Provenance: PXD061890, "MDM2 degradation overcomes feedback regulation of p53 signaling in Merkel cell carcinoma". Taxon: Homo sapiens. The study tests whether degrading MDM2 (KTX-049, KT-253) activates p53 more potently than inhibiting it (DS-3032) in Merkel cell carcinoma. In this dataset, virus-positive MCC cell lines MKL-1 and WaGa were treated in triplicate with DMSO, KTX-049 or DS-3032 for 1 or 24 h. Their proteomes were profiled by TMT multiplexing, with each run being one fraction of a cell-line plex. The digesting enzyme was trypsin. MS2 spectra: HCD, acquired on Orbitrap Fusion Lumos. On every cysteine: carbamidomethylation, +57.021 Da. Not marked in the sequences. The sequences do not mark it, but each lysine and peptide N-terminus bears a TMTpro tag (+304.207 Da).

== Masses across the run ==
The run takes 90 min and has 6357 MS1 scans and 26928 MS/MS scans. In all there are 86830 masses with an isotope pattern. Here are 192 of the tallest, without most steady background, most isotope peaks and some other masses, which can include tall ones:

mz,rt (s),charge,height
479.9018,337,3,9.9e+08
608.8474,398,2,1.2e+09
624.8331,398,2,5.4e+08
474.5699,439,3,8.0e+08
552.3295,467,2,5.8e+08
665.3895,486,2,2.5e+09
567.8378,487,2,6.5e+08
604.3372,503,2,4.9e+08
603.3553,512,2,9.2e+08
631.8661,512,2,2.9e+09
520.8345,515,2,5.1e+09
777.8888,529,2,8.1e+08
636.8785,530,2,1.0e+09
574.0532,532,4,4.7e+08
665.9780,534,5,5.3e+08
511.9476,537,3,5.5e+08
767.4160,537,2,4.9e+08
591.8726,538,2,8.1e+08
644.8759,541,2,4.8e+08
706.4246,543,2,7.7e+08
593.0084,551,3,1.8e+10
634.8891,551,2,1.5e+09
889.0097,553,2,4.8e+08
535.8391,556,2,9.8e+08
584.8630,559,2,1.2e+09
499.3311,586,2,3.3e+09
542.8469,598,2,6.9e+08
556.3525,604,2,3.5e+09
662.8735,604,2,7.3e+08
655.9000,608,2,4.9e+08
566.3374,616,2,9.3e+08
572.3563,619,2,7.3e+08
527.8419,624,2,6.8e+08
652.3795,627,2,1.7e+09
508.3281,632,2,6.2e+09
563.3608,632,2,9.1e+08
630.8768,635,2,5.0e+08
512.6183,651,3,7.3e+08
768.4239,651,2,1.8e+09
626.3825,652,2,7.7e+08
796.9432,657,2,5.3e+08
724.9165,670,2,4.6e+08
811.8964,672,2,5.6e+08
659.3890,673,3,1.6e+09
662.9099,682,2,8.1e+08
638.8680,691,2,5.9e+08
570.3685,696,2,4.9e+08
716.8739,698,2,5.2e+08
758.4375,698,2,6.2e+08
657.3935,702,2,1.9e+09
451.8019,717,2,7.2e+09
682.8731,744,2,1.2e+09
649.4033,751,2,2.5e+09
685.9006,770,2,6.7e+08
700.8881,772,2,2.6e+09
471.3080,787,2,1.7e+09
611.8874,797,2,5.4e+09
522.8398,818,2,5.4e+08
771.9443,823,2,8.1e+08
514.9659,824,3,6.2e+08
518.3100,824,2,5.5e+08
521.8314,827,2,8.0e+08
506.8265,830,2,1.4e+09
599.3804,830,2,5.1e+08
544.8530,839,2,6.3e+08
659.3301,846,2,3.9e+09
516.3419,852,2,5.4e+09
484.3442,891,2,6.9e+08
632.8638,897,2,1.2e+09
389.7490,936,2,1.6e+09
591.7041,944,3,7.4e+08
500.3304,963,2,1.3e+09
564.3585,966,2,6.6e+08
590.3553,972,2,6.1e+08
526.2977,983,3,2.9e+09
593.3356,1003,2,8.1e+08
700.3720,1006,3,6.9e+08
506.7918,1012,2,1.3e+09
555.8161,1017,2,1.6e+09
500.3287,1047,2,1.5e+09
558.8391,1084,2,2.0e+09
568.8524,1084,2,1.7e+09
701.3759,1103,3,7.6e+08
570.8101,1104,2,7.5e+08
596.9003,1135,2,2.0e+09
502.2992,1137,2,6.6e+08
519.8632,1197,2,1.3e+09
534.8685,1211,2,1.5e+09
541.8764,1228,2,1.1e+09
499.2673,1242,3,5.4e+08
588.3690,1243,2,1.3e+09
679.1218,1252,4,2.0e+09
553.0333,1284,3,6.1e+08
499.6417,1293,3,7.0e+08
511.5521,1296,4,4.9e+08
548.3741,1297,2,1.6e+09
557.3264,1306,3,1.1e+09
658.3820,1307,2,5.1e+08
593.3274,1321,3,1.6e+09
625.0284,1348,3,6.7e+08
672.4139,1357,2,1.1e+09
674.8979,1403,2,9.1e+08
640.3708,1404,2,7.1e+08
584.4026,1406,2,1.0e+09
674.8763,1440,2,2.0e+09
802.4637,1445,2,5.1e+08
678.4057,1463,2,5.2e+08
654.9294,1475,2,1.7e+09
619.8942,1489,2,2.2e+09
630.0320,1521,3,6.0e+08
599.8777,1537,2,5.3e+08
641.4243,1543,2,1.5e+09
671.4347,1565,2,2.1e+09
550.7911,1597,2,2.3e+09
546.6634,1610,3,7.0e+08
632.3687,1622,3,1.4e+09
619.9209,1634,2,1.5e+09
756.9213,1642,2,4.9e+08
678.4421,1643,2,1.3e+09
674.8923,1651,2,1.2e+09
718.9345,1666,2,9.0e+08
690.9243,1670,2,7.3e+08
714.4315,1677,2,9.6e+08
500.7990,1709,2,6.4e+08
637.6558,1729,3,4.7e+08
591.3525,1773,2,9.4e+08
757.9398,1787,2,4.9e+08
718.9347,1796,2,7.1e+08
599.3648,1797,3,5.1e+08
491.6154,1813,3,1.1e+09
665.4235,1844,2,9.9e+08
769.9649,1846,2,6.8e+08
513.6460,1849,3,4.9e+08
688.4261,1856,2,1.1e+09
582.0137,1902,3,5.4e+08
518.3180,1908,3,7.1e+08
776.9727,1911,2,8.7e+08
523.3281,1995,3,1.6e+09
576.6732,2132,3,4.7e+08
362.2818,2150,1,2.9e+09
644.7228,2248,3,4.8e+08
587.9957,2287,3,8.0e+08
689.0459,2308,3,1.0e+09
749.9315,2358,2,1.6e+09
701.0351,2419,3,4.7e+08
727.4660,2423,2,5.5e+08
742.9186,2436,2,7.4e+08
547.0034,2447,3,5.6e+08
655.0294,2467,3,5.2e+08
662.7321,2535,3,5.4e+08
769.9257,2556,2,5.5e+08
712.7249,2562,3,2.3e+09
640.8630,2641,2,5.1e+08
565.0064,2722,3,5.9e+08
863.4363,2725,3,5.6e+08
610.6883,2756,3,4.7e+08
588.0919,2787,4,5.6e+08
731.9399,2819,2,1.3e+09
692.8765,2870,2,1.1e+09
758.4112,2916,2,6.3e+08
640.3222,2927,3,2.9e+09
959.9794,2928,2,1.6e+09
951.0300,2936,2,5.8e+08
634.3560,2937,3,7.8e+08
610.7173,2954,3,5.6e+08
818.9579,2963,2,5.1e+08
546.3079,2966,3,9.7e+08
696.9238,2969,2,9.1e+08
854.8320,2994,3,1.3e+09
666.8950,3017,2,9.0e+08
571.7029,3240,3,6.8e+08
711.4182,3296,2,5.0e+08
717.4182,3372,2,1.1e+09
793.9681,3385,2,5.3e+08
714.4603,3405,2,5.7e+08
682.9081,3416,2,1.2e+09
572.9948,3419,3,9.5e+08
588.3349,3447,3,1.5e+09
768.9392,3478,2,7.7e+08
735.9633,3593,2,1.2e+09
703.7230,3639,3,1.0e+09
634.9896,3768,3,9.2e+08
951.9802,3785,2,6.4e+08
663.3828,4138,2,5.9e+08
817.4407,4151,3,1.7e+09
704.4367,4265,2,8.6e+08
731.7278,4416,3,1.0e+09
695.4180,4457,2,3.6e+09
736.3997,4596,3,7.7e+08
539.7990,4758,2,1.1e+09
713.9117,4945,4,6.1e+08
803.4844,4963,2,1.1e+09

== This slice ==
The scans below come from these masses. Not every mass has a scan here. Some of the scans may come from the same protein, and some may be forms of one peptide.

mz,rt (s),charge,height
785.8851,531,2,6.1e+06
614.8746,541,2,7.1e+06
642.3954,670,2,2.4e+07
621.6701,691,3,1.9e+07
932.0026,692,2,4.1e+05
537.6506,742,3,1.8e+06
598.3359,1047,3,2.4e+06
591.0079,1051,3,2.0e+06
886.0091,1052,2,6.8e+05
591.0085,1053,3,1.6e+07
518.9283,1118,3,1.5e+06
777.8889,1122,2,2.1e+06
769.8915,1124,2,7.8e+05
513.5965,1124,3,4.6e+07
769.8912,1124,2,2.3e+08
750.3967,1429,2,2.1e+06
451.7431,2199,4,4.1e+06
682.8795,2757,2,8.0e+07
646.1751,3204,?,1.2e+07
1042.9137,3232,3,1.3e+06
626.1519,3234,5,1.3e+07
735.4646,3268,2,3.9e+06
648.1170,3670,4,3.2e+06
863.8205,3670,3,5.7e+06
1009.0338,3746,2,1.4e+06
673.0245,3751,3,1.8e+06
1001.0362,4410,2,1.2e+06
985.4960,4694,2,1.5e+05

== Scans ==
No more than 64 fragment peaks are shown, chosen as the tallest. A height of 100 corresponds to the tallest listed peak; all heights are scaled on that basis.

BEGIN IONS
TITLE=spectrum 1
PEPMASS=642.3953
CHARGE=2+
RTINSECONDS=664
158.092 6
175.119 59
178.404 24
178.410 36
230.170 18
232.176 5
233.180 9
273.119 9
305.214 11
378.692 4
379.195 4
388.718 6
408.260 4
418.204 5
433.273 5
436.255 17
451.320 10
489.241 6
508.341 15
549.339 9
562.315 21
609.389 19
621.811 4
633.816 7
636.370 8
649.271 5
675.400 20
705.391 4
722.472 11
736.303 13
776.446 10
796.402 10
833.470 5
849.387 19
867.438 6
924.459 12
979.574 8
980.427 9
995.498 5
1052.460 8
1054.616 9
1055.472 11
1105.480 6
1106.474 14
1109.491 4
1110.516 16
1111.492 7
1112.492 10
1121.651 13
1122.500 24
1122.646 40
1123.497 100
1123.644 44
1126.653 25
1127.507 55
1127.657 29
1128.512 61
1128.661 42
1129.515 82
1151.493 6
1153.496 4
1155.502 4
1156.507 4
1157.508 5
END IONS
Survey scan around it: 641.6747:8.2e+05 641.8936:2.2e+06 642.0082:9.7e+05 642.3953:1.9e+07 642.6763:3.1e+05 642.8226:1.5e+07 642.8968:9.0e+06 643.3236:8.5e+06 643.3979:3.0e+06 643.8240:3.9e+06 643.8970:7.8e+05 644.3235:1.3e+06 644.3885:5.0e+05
Likeliest peptide: GAEITGK
Conf.: 90%
Other candidates: n/a
Peak labels: 305.214 intact tag, 433.273 b2, 451.320 y1, 508.341 y2, 562.315 b3, 609.389 y3, 675.400 b4, 722.472 y4, 776.446 b5, 833.470 b6

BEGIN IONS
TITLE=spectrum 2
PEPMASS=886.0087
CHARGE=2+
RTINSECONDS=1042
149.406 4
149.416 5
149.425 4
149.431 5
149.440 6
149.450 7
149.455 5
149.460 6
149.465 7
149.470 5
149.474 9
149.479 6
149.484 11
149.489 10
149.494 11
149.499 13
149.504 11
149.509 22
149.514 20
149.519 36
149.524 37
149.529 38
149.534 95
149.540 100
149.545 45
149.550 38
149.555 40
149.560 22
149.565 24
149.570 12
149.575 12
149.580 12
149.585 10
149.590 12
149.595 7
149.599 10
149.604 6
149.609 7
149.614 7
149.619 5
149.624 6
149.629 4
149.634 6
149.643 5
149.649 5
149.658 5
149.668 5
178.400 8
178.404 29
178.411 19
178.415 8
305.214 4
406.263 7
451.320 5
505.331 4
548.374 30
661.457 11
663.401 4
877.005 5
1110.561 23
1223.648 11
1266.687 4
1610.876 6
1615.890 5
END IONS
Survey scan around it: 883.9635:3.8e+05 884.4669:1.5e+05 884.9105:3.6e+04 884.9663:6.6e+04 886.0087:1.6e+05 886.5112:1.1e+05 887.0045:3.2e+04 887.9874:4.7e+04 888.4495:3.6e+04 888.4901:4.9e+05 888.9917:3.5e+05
Likeliest peptide: TVSASSTGDLPK
Conf.: 90%
Other candidates: n/a
Peak labels: 305.214 intact tag, 406.263 b1, 451.320 y1, 505.331 b2, 548.374 y2, 661.457 y3, 663.401 b4, 877.005 prec-H2O^2, 1110.561 b9, 1223.648 b10, 1266.687 y10

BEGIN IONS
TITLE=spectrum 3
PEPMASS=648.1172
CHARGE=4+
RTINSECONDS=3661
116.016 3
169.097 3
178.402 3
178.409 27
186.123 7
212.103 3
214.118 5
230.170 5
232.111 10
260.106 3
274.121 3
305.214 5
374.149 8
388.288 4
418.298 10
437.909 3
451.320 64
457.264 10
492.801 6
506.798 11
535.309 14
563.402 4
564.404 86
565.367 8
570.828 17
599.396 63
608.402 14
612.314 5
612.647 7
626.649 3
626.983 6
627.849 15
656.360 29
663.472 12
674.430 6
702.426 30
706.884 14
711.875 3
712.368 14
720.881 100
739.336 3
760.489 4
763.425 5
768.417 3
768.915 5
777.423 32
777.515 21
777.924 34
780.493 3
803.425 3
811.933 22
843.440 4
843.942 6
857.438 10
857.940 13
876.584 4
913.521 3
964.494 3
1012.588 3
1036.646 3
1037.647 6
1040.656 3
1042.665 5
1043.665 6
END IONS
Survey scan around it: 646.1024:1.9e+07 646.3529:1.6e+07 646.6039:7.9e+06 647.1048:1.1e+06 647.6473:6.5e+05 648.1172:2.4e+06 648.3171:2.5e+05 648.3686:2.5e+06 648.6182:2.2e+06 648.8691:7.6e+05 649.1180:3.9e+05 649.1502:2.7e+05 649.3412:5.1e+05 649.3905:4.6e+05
Likeliest peptide: IFHPNVGANGEICVNVLK
Conf.: 99%
Other candidates: n/a
Peak labels: 186.123 internal NV-CO, 212.103 internal PN, 214.118 internal NV, 232.111 internal CV-CO, 260.106 internal CV, 274.121 internal IC, 305.214 intact tag, 374.149 internal CVN, 418.298 b1, 451.320 y1, 457.264 b5^2, 506.798 b6^2, 535.309 b7^2, 564.404 y2, 565.367 b2, 570.828 b8^2, 627.849 b9^2, 656.360 b10^2, 663.472 y3, 674.430 a3, 702.426 b3, 711.875 b11-H2O^2, 712.368 b11-NH3^2, 720.881 b11^2, 760.489 y4-NH3, 768.417 b12-H2O^2, 768.915 b12-NH3^2, 777.423 b12^2, 777.515 y4, 777.924 b12^2 13C, 857.438 b13^2, 857.940 b13^2 13C, 876.584 y5, 913.521 b5, 1012.588 b6

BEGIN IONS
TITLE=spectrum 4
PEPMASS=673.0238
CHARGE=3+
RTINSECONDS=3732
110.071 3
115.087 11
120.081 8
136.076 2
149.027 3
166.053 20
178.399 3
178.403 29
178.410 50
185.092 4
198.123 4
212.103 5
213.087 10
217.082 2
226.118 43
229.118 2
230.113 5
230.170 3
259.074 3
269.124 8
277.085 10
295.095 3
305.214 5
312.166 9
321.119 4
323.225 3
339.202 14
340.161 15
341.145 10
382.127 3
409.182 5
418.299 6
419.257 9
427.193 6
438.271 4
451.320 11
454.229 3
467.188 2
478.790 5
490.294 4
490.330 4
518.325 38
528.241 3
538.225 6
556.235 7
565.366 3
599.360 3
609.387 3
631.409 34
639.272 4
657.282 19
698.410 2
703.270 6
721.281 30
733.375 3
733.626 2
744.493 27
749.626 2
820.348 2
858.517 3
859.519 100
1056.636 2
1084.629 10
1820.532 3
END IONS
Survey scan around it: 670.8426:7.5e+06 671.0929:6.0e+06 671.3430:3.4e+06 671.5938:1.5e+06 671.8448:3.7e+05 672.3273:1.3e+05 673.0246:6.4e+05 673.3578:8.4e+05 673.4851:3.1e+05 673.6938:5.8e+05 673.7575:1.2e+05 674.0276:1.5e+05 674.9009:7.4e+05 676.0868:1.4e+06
Likeliest peptide: NVLLDPQLVPGGGASEM[+15.9949]
Conf.: 99%
Other candidates: n/a
Peak labels: 166.053 y1, 185.092 internal DP-CO, 198.123 internal PQ-CO, 212.103 internal PGG, 213.087 internal DP, 217.082 internal SE, 226.118 internal PQ, 229.118 internal LD, 269.124 internal PGGG, 277.085 y2-H2O, 295.095 y2, 305.214 intact tag, 339.202 internal PQL, 340.161 internal PGGGA, 341.145 internal DPQ, 382.127 y3, 419.257 b1, 427.193 internal PGGGAS, 438.271 internal PQLV, 454.229 internal LDPQ, 490.330 a2, 518.325 b2, 631.409 b3, 657.282 y8-CH4SO, 703.270 y8-H2O, 721.281 y8, 744.493 b4, 820.348 y9, 859.519 b5, 1056.636 a7, 1084.629 b7

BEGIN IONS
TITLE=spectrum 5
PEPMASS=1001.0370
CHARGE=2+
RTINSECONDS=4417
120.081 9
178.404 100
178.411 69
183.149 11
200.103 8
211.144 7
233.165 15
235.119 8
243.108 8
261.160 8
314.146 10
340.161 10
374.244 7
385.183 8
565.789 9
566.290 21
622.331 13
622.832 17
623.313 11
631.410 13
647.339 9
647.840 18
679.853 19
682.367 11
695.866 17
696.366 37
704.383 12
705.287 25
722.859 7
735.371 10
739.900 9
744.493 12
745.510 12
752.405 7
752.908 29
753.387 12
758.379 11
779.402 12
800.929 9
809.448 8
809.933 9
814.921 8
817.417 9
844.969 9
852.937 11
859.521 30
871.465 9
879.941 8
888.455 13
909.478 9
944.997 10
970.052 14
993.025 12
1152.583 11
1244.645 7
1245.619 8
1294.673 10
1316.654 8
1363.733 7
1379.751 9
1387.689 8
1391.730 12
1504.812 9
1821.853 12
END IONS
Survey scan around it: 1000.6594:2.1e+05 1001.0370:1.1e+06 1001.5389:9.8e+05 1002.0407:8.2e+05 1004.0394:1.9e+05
Against scan 4, this peptide measures about 15.99 Da lighter. Shared peaks include scan 4's b3, b4 and b5. Shifted by that mass: that scan's y8 to 705.287.
Likeliest peptide: NVLLDPQLVPGGGASEM
Conf.: 60%
Other candidates: n/a
Peak labels: 631.410 b3, 705.287 y8, 744.493 b4, 859.521 b5

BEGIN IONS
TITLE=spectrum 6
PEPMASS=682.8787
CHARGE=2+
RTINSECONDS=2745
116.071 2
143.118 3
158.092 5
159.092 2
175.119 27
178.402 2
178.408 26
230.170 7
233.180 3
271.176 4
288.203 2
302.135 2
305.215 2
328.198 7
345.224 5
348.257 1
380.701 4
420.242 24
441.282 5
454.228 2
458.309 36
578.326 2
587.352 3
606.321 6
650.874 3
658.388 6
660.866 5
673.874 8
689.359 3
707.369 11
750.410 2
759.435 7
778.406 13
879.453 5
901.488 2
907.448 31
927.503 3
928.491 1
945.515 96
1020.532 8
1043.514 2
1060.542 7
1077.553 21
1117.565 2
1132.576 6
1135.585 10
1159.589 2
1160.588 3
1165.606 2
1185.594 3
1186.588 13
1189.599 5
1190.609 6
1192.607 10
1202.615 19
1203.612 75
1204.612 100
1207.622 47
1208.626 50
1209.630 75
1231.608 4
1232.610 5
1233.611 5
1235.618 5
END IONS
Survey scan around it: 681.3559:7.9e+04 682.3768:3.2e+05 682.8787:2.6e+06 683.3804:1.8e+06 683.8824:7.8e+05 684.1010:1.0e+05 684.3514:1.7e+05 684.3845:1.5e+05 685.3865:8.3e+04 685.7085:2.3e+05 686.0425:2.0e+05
Likeliest peptide: DWTAELGIR
Conf.: 99%
Other candidates: n/a
Peak labels: 158.092 y1-NH3, 159.092 immonium W, 175.119 y1, 271.176 y2-NH3, 288.203 y2, 302.135 internal TAE, 305.215 intact tag, 328.198 y3-NH3, 345.224 y3, 420.242 b1, 441.282 y4-NH3, 458.309 y4, 578.326 a2, 587.352 y5, 606.321 b2, 658.388 y6, 673.874 prec-H2O^2, 689.359 b3-H2O, 707.369 b3, 750.410 a4, 759.435 y7, 778.406 b4, 879.453 a5, 907.448 b5, 927.503 y8-H2O, 928.491 y8-NH3, 945.515 y8, 1020.532 b6, 1077.553 b7

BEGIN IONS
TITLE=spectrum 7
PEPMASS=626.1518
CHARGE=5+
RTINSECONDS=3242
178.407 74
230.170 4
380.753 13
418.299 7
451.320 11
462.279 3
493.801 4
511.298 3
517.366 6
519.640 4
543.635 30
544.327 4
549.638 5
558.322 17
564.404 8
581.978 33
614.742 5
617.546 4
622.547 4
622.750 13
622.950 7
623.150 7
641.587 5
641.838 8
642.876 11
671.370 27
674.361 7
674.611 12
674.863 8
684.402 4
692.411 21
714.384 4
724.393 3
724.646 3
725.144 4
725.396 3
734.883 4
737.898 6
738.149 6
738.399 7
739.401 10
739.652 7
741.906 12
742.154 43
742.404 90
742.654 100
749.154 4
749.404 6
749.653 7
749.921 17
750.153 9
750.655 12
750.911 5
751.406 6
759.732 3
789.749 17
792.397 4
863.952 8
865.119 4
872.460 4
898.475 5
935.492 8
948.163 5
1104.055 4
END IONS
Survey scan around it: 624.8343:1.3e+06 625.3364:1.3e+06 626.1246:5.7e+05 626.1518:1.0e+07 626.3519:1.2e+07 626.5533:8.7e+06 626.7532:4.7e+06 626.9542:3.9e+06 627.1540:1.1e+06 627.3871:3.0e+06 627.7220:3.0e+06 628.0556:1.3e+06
Likeliest peptide: IVSRPEELREDDVGTGAGLLEIK and a sodium ion in place of a proton (+21.982 Da), position not fixed by the fragments
Conf.: 90%
Other candidates: n/a
Peak labels: 380.753 b4^2, 418.299 b1, 451.320 y1, 462.279 b9^3, 493.801 b6^2, 517.366 b2, 543.635 b11^3, 558.322 b7^2, 564.404 y2, 581.978 b12^3, 622.547 prec-H2O^5, 622.750 prec-NH3^5, 622.950 prec-NH3^5 13C, 623.150 prec-NH3^5 13C2, 642.876 y10^2, 671.370 y16^3, 684.402 b9-NH3^2, 692.411 y11^2, 714.384 y17^3, 749.921 y12^2, 789.749 y19^3, 863.952 b12-NH3^2, 872.460 b12^2

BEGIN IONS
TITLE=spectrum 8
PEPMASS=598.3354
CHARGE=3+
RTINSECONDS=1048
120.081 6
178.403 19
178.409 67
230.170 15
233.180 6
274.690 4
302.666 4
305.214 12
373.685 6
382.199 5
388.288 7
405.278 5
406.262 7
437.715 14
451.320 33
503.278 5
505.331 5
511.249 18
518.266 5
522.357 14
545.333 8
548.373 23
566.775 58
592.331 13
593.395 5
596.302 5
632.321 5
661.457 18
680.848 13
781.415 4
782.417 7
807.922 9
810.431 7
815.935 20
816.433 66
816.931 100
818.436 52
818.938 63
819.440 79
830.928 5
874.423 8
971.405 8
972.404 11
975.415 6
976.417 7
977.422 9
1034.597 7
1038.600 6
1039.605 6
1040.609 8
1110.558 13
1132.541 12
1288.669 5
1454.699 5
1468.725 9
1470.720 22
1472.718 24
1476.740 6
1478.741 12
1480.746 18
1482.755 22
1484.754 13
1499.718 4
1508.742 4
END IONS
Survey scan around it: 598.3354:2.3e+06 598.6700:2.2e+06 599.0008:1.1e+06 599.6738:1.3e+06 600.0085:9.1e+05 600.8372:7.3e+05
Likeliest peptide: TVSASSTGDLPK and a sodium ion in place of a proton (+21.982 Da), position not fixed by the fragments
Conf.: 40%
Other candidates: n/a
Peak labels: 274.690 y2^2, 305.214 intact tag, 406.262 b1, 451.320 y1, 505.331 b2, 548.373 y2, 592.331 prec-H2O^3, 661.457 y3, 1132.541 b9, 1288.669 y10

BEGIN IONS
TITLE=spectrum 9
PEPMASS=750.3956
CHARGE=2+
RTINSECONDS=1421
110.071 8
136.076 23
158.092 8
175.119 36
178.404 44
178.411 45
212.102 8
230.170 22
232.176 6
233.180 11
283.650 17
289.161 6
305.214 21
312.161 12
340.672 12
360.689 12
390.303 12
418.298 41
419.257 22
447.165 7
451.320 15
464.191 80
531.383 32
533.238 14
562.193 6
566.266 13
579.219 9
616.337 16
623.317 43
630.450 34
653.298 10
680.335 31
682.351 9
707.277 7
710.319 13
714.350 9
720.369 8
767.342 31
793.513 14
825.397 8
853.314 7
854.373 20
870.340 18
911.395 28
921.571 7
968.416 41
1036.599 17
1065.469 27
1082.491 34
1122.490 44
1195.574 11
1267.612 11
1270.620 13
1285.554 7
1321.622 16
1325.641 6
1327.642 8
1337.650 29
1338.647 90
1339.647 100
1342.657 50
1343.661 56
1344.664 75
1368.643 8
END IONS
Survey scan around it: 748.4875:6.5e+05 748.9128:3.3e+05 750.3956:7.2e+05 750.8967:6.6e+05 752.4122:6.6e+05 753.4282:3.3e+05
Likeliest peptide: LIVYQDCER
Conf.: 99%
Other candidates: n/a
Peak labels: 136.076 immonium Y, 158.092 y1-NH3, 175.119 y1, 305.214 intact tag, 390.303 a1, 418.298 b1, 447.165 y3-NH3, 464.191 y3, 531.383 b2, 533.238 y8-NH3^2, 562.193 y4-NH3, 579.219 y4, 630.450 b3, 707.277 y5, 793.513 b4, 853.314 y6-NH3, 870.340 y6, 921.571 b5, 1036.599 b6, 1065.469 y8-NH3, 1082.491 y8

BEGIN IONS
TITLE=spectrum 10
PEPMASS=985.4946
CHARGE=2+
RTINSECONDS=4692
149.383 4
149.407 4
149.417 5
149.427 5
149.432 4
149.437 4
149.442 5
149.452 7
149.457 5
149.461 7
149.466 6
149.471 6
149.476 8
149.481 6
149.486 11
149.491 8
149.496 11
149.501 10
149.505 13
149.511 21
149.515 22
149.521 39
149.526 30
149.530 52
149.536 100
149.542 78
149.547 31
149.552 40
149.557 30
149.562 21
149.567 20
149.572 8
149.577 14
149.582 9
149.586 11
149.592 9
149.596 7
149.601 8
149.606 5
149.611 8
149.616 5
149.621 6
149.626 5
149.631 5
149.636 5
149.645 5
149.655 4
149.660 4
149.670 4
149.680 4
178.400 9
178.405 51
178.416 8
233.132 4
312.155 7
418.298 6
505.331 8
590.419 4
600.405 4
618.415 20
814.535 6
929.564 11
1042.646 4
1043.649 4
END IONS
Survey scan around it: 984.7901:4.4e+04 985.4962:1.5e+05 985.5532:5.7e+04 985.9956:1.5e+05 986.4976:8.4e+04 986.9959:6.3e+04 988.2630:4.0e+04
Likeliest peptide: ISIPVDISDSDMM[+15.9949]LN
Conf.: 30%
Other candidates: ISIPVDISDSDM[+15.9949]MLN (25%)
The peaks do not settle the modification site.
Peak labels (first sequence): 418.298 b1, 505.331 b2, 590.419 a3, 600.405 b3-H2O, 618.415 b3, 814.535 b5, 929.564 b6, 1042.646 b7, 1043.649 b7 13C

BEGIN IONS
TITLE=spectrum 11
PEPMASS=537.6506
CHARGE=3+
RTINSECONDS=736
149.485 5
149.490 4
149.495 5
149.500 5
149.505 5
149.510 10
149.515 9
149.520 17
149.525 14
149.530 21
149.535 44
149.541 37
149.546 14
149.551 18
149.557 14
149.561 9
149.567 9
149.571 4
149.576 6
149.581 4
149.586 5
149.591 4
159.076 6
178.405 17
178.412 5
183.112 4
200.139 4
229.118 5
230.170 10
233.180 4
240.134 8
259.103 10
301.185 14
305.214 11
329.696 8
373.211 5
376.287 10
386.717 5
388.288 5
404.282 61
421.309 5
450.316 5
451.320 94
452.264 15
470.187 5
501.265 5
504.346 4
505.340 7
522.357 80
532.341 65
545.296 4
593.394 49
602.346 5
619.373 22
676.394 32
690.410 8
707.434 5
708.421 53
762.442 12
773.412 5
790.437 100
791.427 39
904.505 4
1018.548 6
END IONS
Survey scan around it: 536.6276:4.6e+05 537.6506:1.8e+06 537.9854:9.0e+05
Likeliest peptide: VQSGNIN[+0.9840]AAK
Conf.: 95%
Other candidates: n/a
Peak labels: 229.118 internal IN[+0.9840], 259.103 internal SGN, 305.214 intact tag, 376.287 a1, 404.282 b1, 451.320 y1, 504.346 a2, 522.357 y2, 532.341 b2, 593.394 y3, 602.346 b3-NH3, 619.373 b3, 676.394 b4, 690.410 y4-H2O, 708.421 y4, 762.442 a5, 773.412 b5-NH3, 790.437 b5, 1018.548 b7

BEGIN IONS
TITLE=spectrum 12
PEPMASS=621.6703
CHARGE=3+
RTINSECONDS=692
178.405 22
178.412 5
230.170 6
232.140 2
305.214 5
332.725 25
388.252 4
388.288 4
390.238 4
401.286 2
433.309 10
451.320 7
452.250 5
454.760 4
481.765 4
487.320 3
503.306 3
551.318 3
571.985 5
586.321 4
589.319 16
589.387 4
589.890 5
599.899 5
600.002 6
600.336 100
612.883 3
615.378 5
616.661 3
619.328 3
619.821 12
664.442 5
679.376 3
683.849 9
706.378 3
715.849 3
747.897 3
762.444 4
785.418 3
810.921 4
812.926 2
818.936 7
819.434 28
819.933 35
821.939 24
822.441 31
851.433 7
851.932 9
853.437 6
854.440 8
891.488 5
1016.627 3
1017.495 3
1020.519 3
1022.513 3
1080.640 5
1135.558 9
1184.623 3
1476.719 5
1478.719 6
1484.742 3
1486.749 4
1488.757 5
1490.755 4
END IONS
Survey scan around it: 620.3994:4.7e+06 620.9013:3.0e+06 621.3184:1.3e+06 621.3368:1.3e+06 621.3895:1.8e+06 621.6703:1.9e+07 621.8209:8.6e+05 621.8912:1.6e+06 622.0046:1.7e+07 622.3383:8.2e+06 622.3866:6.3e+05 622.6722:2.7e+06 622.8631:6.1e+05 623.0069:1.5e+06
Likeliest peptide: M[+15.9949]VQFEEN[+0.9840]GRK
Conf.: 85%
Other candidates: n/a
Peak labels: 305.214 intact tag, 332.725 y3^2, 390.238 y4^2, 433.309 y1-H2O, 451.320 y1, 452.250 b1, 454.760 y5^2, 487.320 b2-CH4SO, 551.318 b2, 600.336 prec-CH4SO^3, 615.378 b3-CH4SO, 664.442 y3, 679.376 b3, 706.378 y9^2, 762.444 y4-NH3, 891.488 y5-NH3, 1020.519 y6-NH3, 1135.558 b7-CH4SO, 1184.623 y7

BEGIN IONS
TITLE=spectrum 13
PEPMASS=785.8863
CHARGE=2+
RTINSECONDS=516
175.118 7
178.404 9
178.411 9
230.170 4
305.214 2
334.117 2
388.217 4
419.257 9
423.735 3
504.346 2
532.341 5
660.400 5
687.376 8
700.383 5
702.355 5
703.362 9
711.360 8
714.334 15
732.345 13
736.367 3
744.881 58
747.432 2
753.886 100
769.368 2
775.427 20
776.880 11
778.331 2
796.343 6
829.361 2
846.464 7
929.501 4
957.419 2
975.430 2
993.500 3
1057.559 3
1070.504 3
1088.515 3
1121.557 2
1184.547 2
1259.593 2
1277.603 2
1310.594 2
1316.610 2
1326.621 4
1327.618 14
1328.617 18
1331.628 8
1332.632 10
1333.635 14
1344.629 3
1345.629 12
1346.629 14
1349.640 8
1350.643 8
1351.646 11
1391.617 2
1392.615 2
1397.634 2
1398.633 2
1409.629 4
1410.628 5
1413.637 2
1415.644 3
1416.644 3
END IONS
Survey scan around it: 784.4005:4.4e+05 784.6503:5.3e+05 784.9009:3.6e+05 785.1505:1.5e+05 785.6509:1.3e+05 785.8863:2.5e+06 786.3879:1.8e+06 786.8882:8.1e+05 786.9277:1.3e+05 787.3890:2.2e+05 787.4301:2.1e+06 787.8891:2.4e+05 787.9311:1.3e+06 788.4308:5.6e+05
Likeliest peptide: NLQDAM[+31.9898]QVCR
Conf.: 40%
Other candidates: n/a
Peak labels: 175.118 y1, 305.214 intact tag, 419.257 b1, 504.346 a2, 532.341 b2, 660.400 b3, 747.432 a4, 775.427 b4, 776.880 prec-H2O^2, 796.343 y6, 846.464 b5

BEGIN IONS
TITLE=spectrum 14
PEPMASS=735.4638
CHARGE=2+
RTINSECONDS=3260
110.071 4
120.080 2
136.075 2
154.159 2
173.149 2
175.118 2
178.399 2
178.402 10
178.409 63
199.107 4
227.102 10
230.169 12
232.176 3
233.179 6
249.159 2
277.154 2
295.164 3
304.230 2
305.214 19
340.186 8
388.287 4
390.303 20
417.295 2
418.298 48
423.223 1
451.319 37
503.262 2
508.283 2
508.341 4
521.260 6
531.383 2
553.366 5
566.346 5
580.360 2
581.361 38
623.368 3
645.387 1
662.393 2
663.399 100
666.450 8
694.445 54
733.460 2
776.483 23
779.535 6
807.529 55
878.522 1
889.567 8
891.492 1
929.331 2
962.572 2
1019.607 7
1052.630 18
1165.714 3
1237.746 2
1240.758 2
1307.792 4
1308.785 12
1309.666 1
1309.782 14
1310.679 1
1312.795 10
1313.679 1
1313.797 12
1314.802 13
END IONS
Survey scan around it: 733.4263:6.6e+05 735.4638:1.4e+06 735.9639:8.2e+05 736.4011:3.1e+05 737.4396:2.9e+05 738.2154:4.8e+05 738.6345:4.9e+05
Likeliest peptide: IYLLPDK
Conf.: 99%
Other candidates: n/a
Peak labels: 136.075 immonium Y, 249.159 internal YL-CO, 277.154 internal YL, 305.214 intact tag, 390.303 a1, 418.298 b1, 451.319 y1, 553.366 a2, 566.346 y2, 581.361 b2, 645.387 y3-H2O, 663.399 y3, 666.450 a3, 694.445 b3, 776.483 y4, 779.535 a4, 807.529 b4, 889.567 y5, 1019.607 b6, 1052.630 y6

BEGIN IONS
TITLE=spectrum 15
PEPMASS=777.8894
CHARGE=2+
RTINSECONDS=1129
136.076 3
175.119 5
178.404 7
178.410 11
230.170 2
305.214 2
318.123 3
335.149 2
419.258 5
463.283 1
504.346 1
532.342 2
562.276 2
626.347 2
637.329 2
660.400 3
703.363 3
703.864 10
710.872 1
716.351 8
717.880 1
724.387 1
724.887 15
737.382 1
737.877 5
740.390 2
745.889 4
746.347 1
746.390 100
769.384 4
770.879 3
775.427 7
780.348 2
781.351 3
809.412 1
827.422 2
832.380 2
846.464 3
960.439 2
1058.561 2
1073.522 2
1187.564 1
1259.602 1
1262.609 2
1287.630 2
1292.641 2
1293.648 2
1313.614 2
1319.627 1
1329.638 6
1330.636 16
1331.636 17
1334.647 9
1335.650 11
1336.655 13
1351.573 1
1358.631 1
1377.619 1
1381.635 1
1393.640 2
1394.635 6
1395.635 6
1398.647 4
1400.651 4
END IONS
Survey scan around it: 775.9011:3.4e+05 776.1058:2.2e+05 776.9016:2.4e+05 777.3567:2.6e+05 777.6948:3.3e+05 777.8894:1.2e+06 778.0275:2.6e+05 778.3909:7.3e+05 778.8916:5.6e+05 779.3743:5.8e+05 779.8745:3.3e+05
Likeliest peptide: NLQDAM[+15.9949]QVCR
Conf.: 90%
Other candidates: n/a
Peak labels: 175.119 y1, 305.214 intact tag, 318.123 y2-NH3, 335.149 y2, 419.258 b1, 504.346 a2, 532.342 b2, 562.276 y4, 660.400 b3, 716.351 y6-CH4SO, 745.889 prec-CH4SO^2, 775.427 b4, 780.348 y6, 846.464 b5

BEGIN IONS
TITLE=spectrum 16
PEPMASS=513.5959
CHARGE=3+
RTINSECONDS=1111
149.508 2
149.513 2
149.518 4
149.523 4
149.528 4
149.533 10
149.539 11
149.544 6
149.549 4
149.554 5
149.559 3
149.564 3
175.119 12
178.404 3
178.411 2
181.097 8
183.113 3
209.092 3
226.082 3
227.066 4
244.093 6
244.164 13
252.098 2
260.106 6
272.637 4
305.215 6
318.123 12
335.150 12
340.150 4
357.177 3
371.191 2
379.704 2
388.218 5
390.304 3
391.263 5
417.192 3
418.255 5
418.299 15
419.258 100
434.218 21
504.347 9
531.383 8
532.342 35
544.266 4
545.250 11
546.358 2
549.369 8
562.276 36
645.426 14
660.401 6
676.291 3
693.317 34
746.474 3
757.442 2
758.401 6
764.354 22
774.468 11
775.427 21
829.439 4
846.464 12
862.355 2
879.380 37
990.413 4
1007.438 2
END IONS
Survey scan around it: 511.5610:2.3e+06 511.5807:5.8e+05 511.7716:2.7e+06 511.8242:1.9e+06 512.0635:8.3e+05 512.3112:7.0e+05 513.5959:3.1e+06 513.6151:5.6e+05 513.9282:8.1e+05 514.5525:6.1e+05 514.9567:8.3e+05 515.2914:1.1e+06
Against scan 15, the neutral mass is about 16.00 Da lighter. Shared peaks include that scan's b1, b2, b3, b4, b5, y1, y2 and y4. Shifted by that mass: scan 15's y6 to 764.354.
Likeliest peptide: NLQDAMQVCR
Conf.: 99%
Other candidates: n/a
Peak labels: 175.119 y1, 244.093 internal QD, 260.106 internal MQ, 305.215 intact tag, 318.123 y2-NH3, 335.150 y2, 357.177 internal LQD, 391.263 a1, 417.192 y3-NH3, 419.258 b1, 434.218 y3, 504.347 a2, 532.342 b2, 544.266 y4-H2O, 545.250 y4-NH3, 562.276 y4, 660.401 b3, 676.291 y5-NH3, 693.317 y5, 758.401 b4-NH3, 764.354 y6, 775.427 b4, 829.439 b5-NH3, 846.464 b5, 862.355 y7-NH3, 879.380 y7, 990.413 y8-NH3, 1007.438 y8

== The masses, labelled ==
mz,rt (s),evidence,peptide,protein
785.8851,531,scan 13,NLQDAM[+31.9898]QVCR (only a guess),"CCT3, if the peptide is right"
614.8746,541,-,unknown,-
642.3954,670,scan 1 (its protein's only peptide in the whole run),GAEITGK,SPART (rests on one peptide)
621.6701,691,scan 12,M[+15.9949]VQFEEN[+0.9840]GRK,CCT3
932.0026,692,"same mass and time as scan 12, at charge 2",M[+15.9949]VQFEEN[+0.9840]GRK,CCT3
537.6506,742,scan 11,VQSGNIN[+0.9840]AAK,CCT3
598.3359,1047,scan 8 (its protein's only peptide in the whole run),TVSASSTGDLPK + a sodium ion in place of a proton (+21.982 Da) (site open) (only a guess),"SRPK2, if the peptide is right (rests on one peptide)"
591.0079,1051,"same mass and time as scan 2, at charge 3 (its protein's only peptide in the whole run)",TVSASSTGDLPK,SRPK2 (rests on one peptide)
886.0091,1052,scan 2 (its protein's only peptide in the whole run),TVSASSTGDLPK,SRPK2 (rests on one peptide)
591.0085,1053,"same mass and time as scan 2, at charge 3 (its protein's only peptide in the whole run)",TVSASSTGDLPK,SRPK2 (rests on one peptide)
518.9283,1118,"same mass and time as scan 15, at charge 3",NLQDAM[+15.9949]QVCR,CCT3
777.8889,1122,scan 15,NLQDAM[+15.9949]QVCR,CCT3
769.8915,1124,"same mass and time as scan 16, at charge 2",NLQDAMQVCR,CCT3
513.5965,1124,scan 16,NLQDAMQVCR,CCT3
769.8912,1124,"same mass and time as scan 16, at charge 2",NLQDAMQVCR,CCT3
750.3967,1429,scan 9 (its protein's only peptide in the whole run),LIVYQDCER,FNIP1 (rests on one peptide)
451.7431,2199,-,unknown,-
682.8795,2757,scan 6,DWTAELGIR,UBE2S
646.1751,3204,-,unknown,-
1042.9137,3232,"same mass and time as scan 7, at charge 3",IVSRPEELREDDVGTGAGLLEIK with a sodium ion in place of a proton (+21.982 Da); the site is not settled,CCT3
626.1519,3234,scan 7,"IVSRPEELREDDVGTGAGLLEIK plus a sodium ion in place of a proton (+21.982 Da), site not determined",CCT3
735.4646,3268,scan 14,IYLLPDK,SYT7
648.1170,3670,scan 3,IFHPNVGANGEICVNVLK,UBE2S
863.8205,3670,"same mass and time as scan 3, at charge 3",IFHPNVGANGEICVNVLK,UBE2S
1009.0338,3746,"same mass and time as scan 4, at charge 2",NVLLDPQLVPGGGASEM[+15.9949],CCT3
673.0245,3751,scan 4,NVLLDPQLVPGGGASEM[+15.9949],CCT3
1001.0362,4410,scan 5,NVLLDPQLVPGGGASEM (uncertain),"CCT3, if the peptide is right"
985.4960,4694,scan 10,ISIPVDISDSDMM[+15.9949]LN (only a guess),"CCT3, if the peptide is right"

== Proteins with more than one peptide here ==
- Scans 3 and 6: 2 peptides of Ubiquitin-conjugating enzyme E2 S (UBE2S, Q16763). These scans cover residues 83-100 and 102-110 of its 222 residues.
- Scans 4, 7, 11, 12, 15 and 16: 5 peptides of T-complex protein 1 subunit gamma (CCT3, P49368). These scans cover residues 22-31, 182-191, 331-353 and 390-416 of its 545 residues. Scans 5, 10 and 13 may belong here too.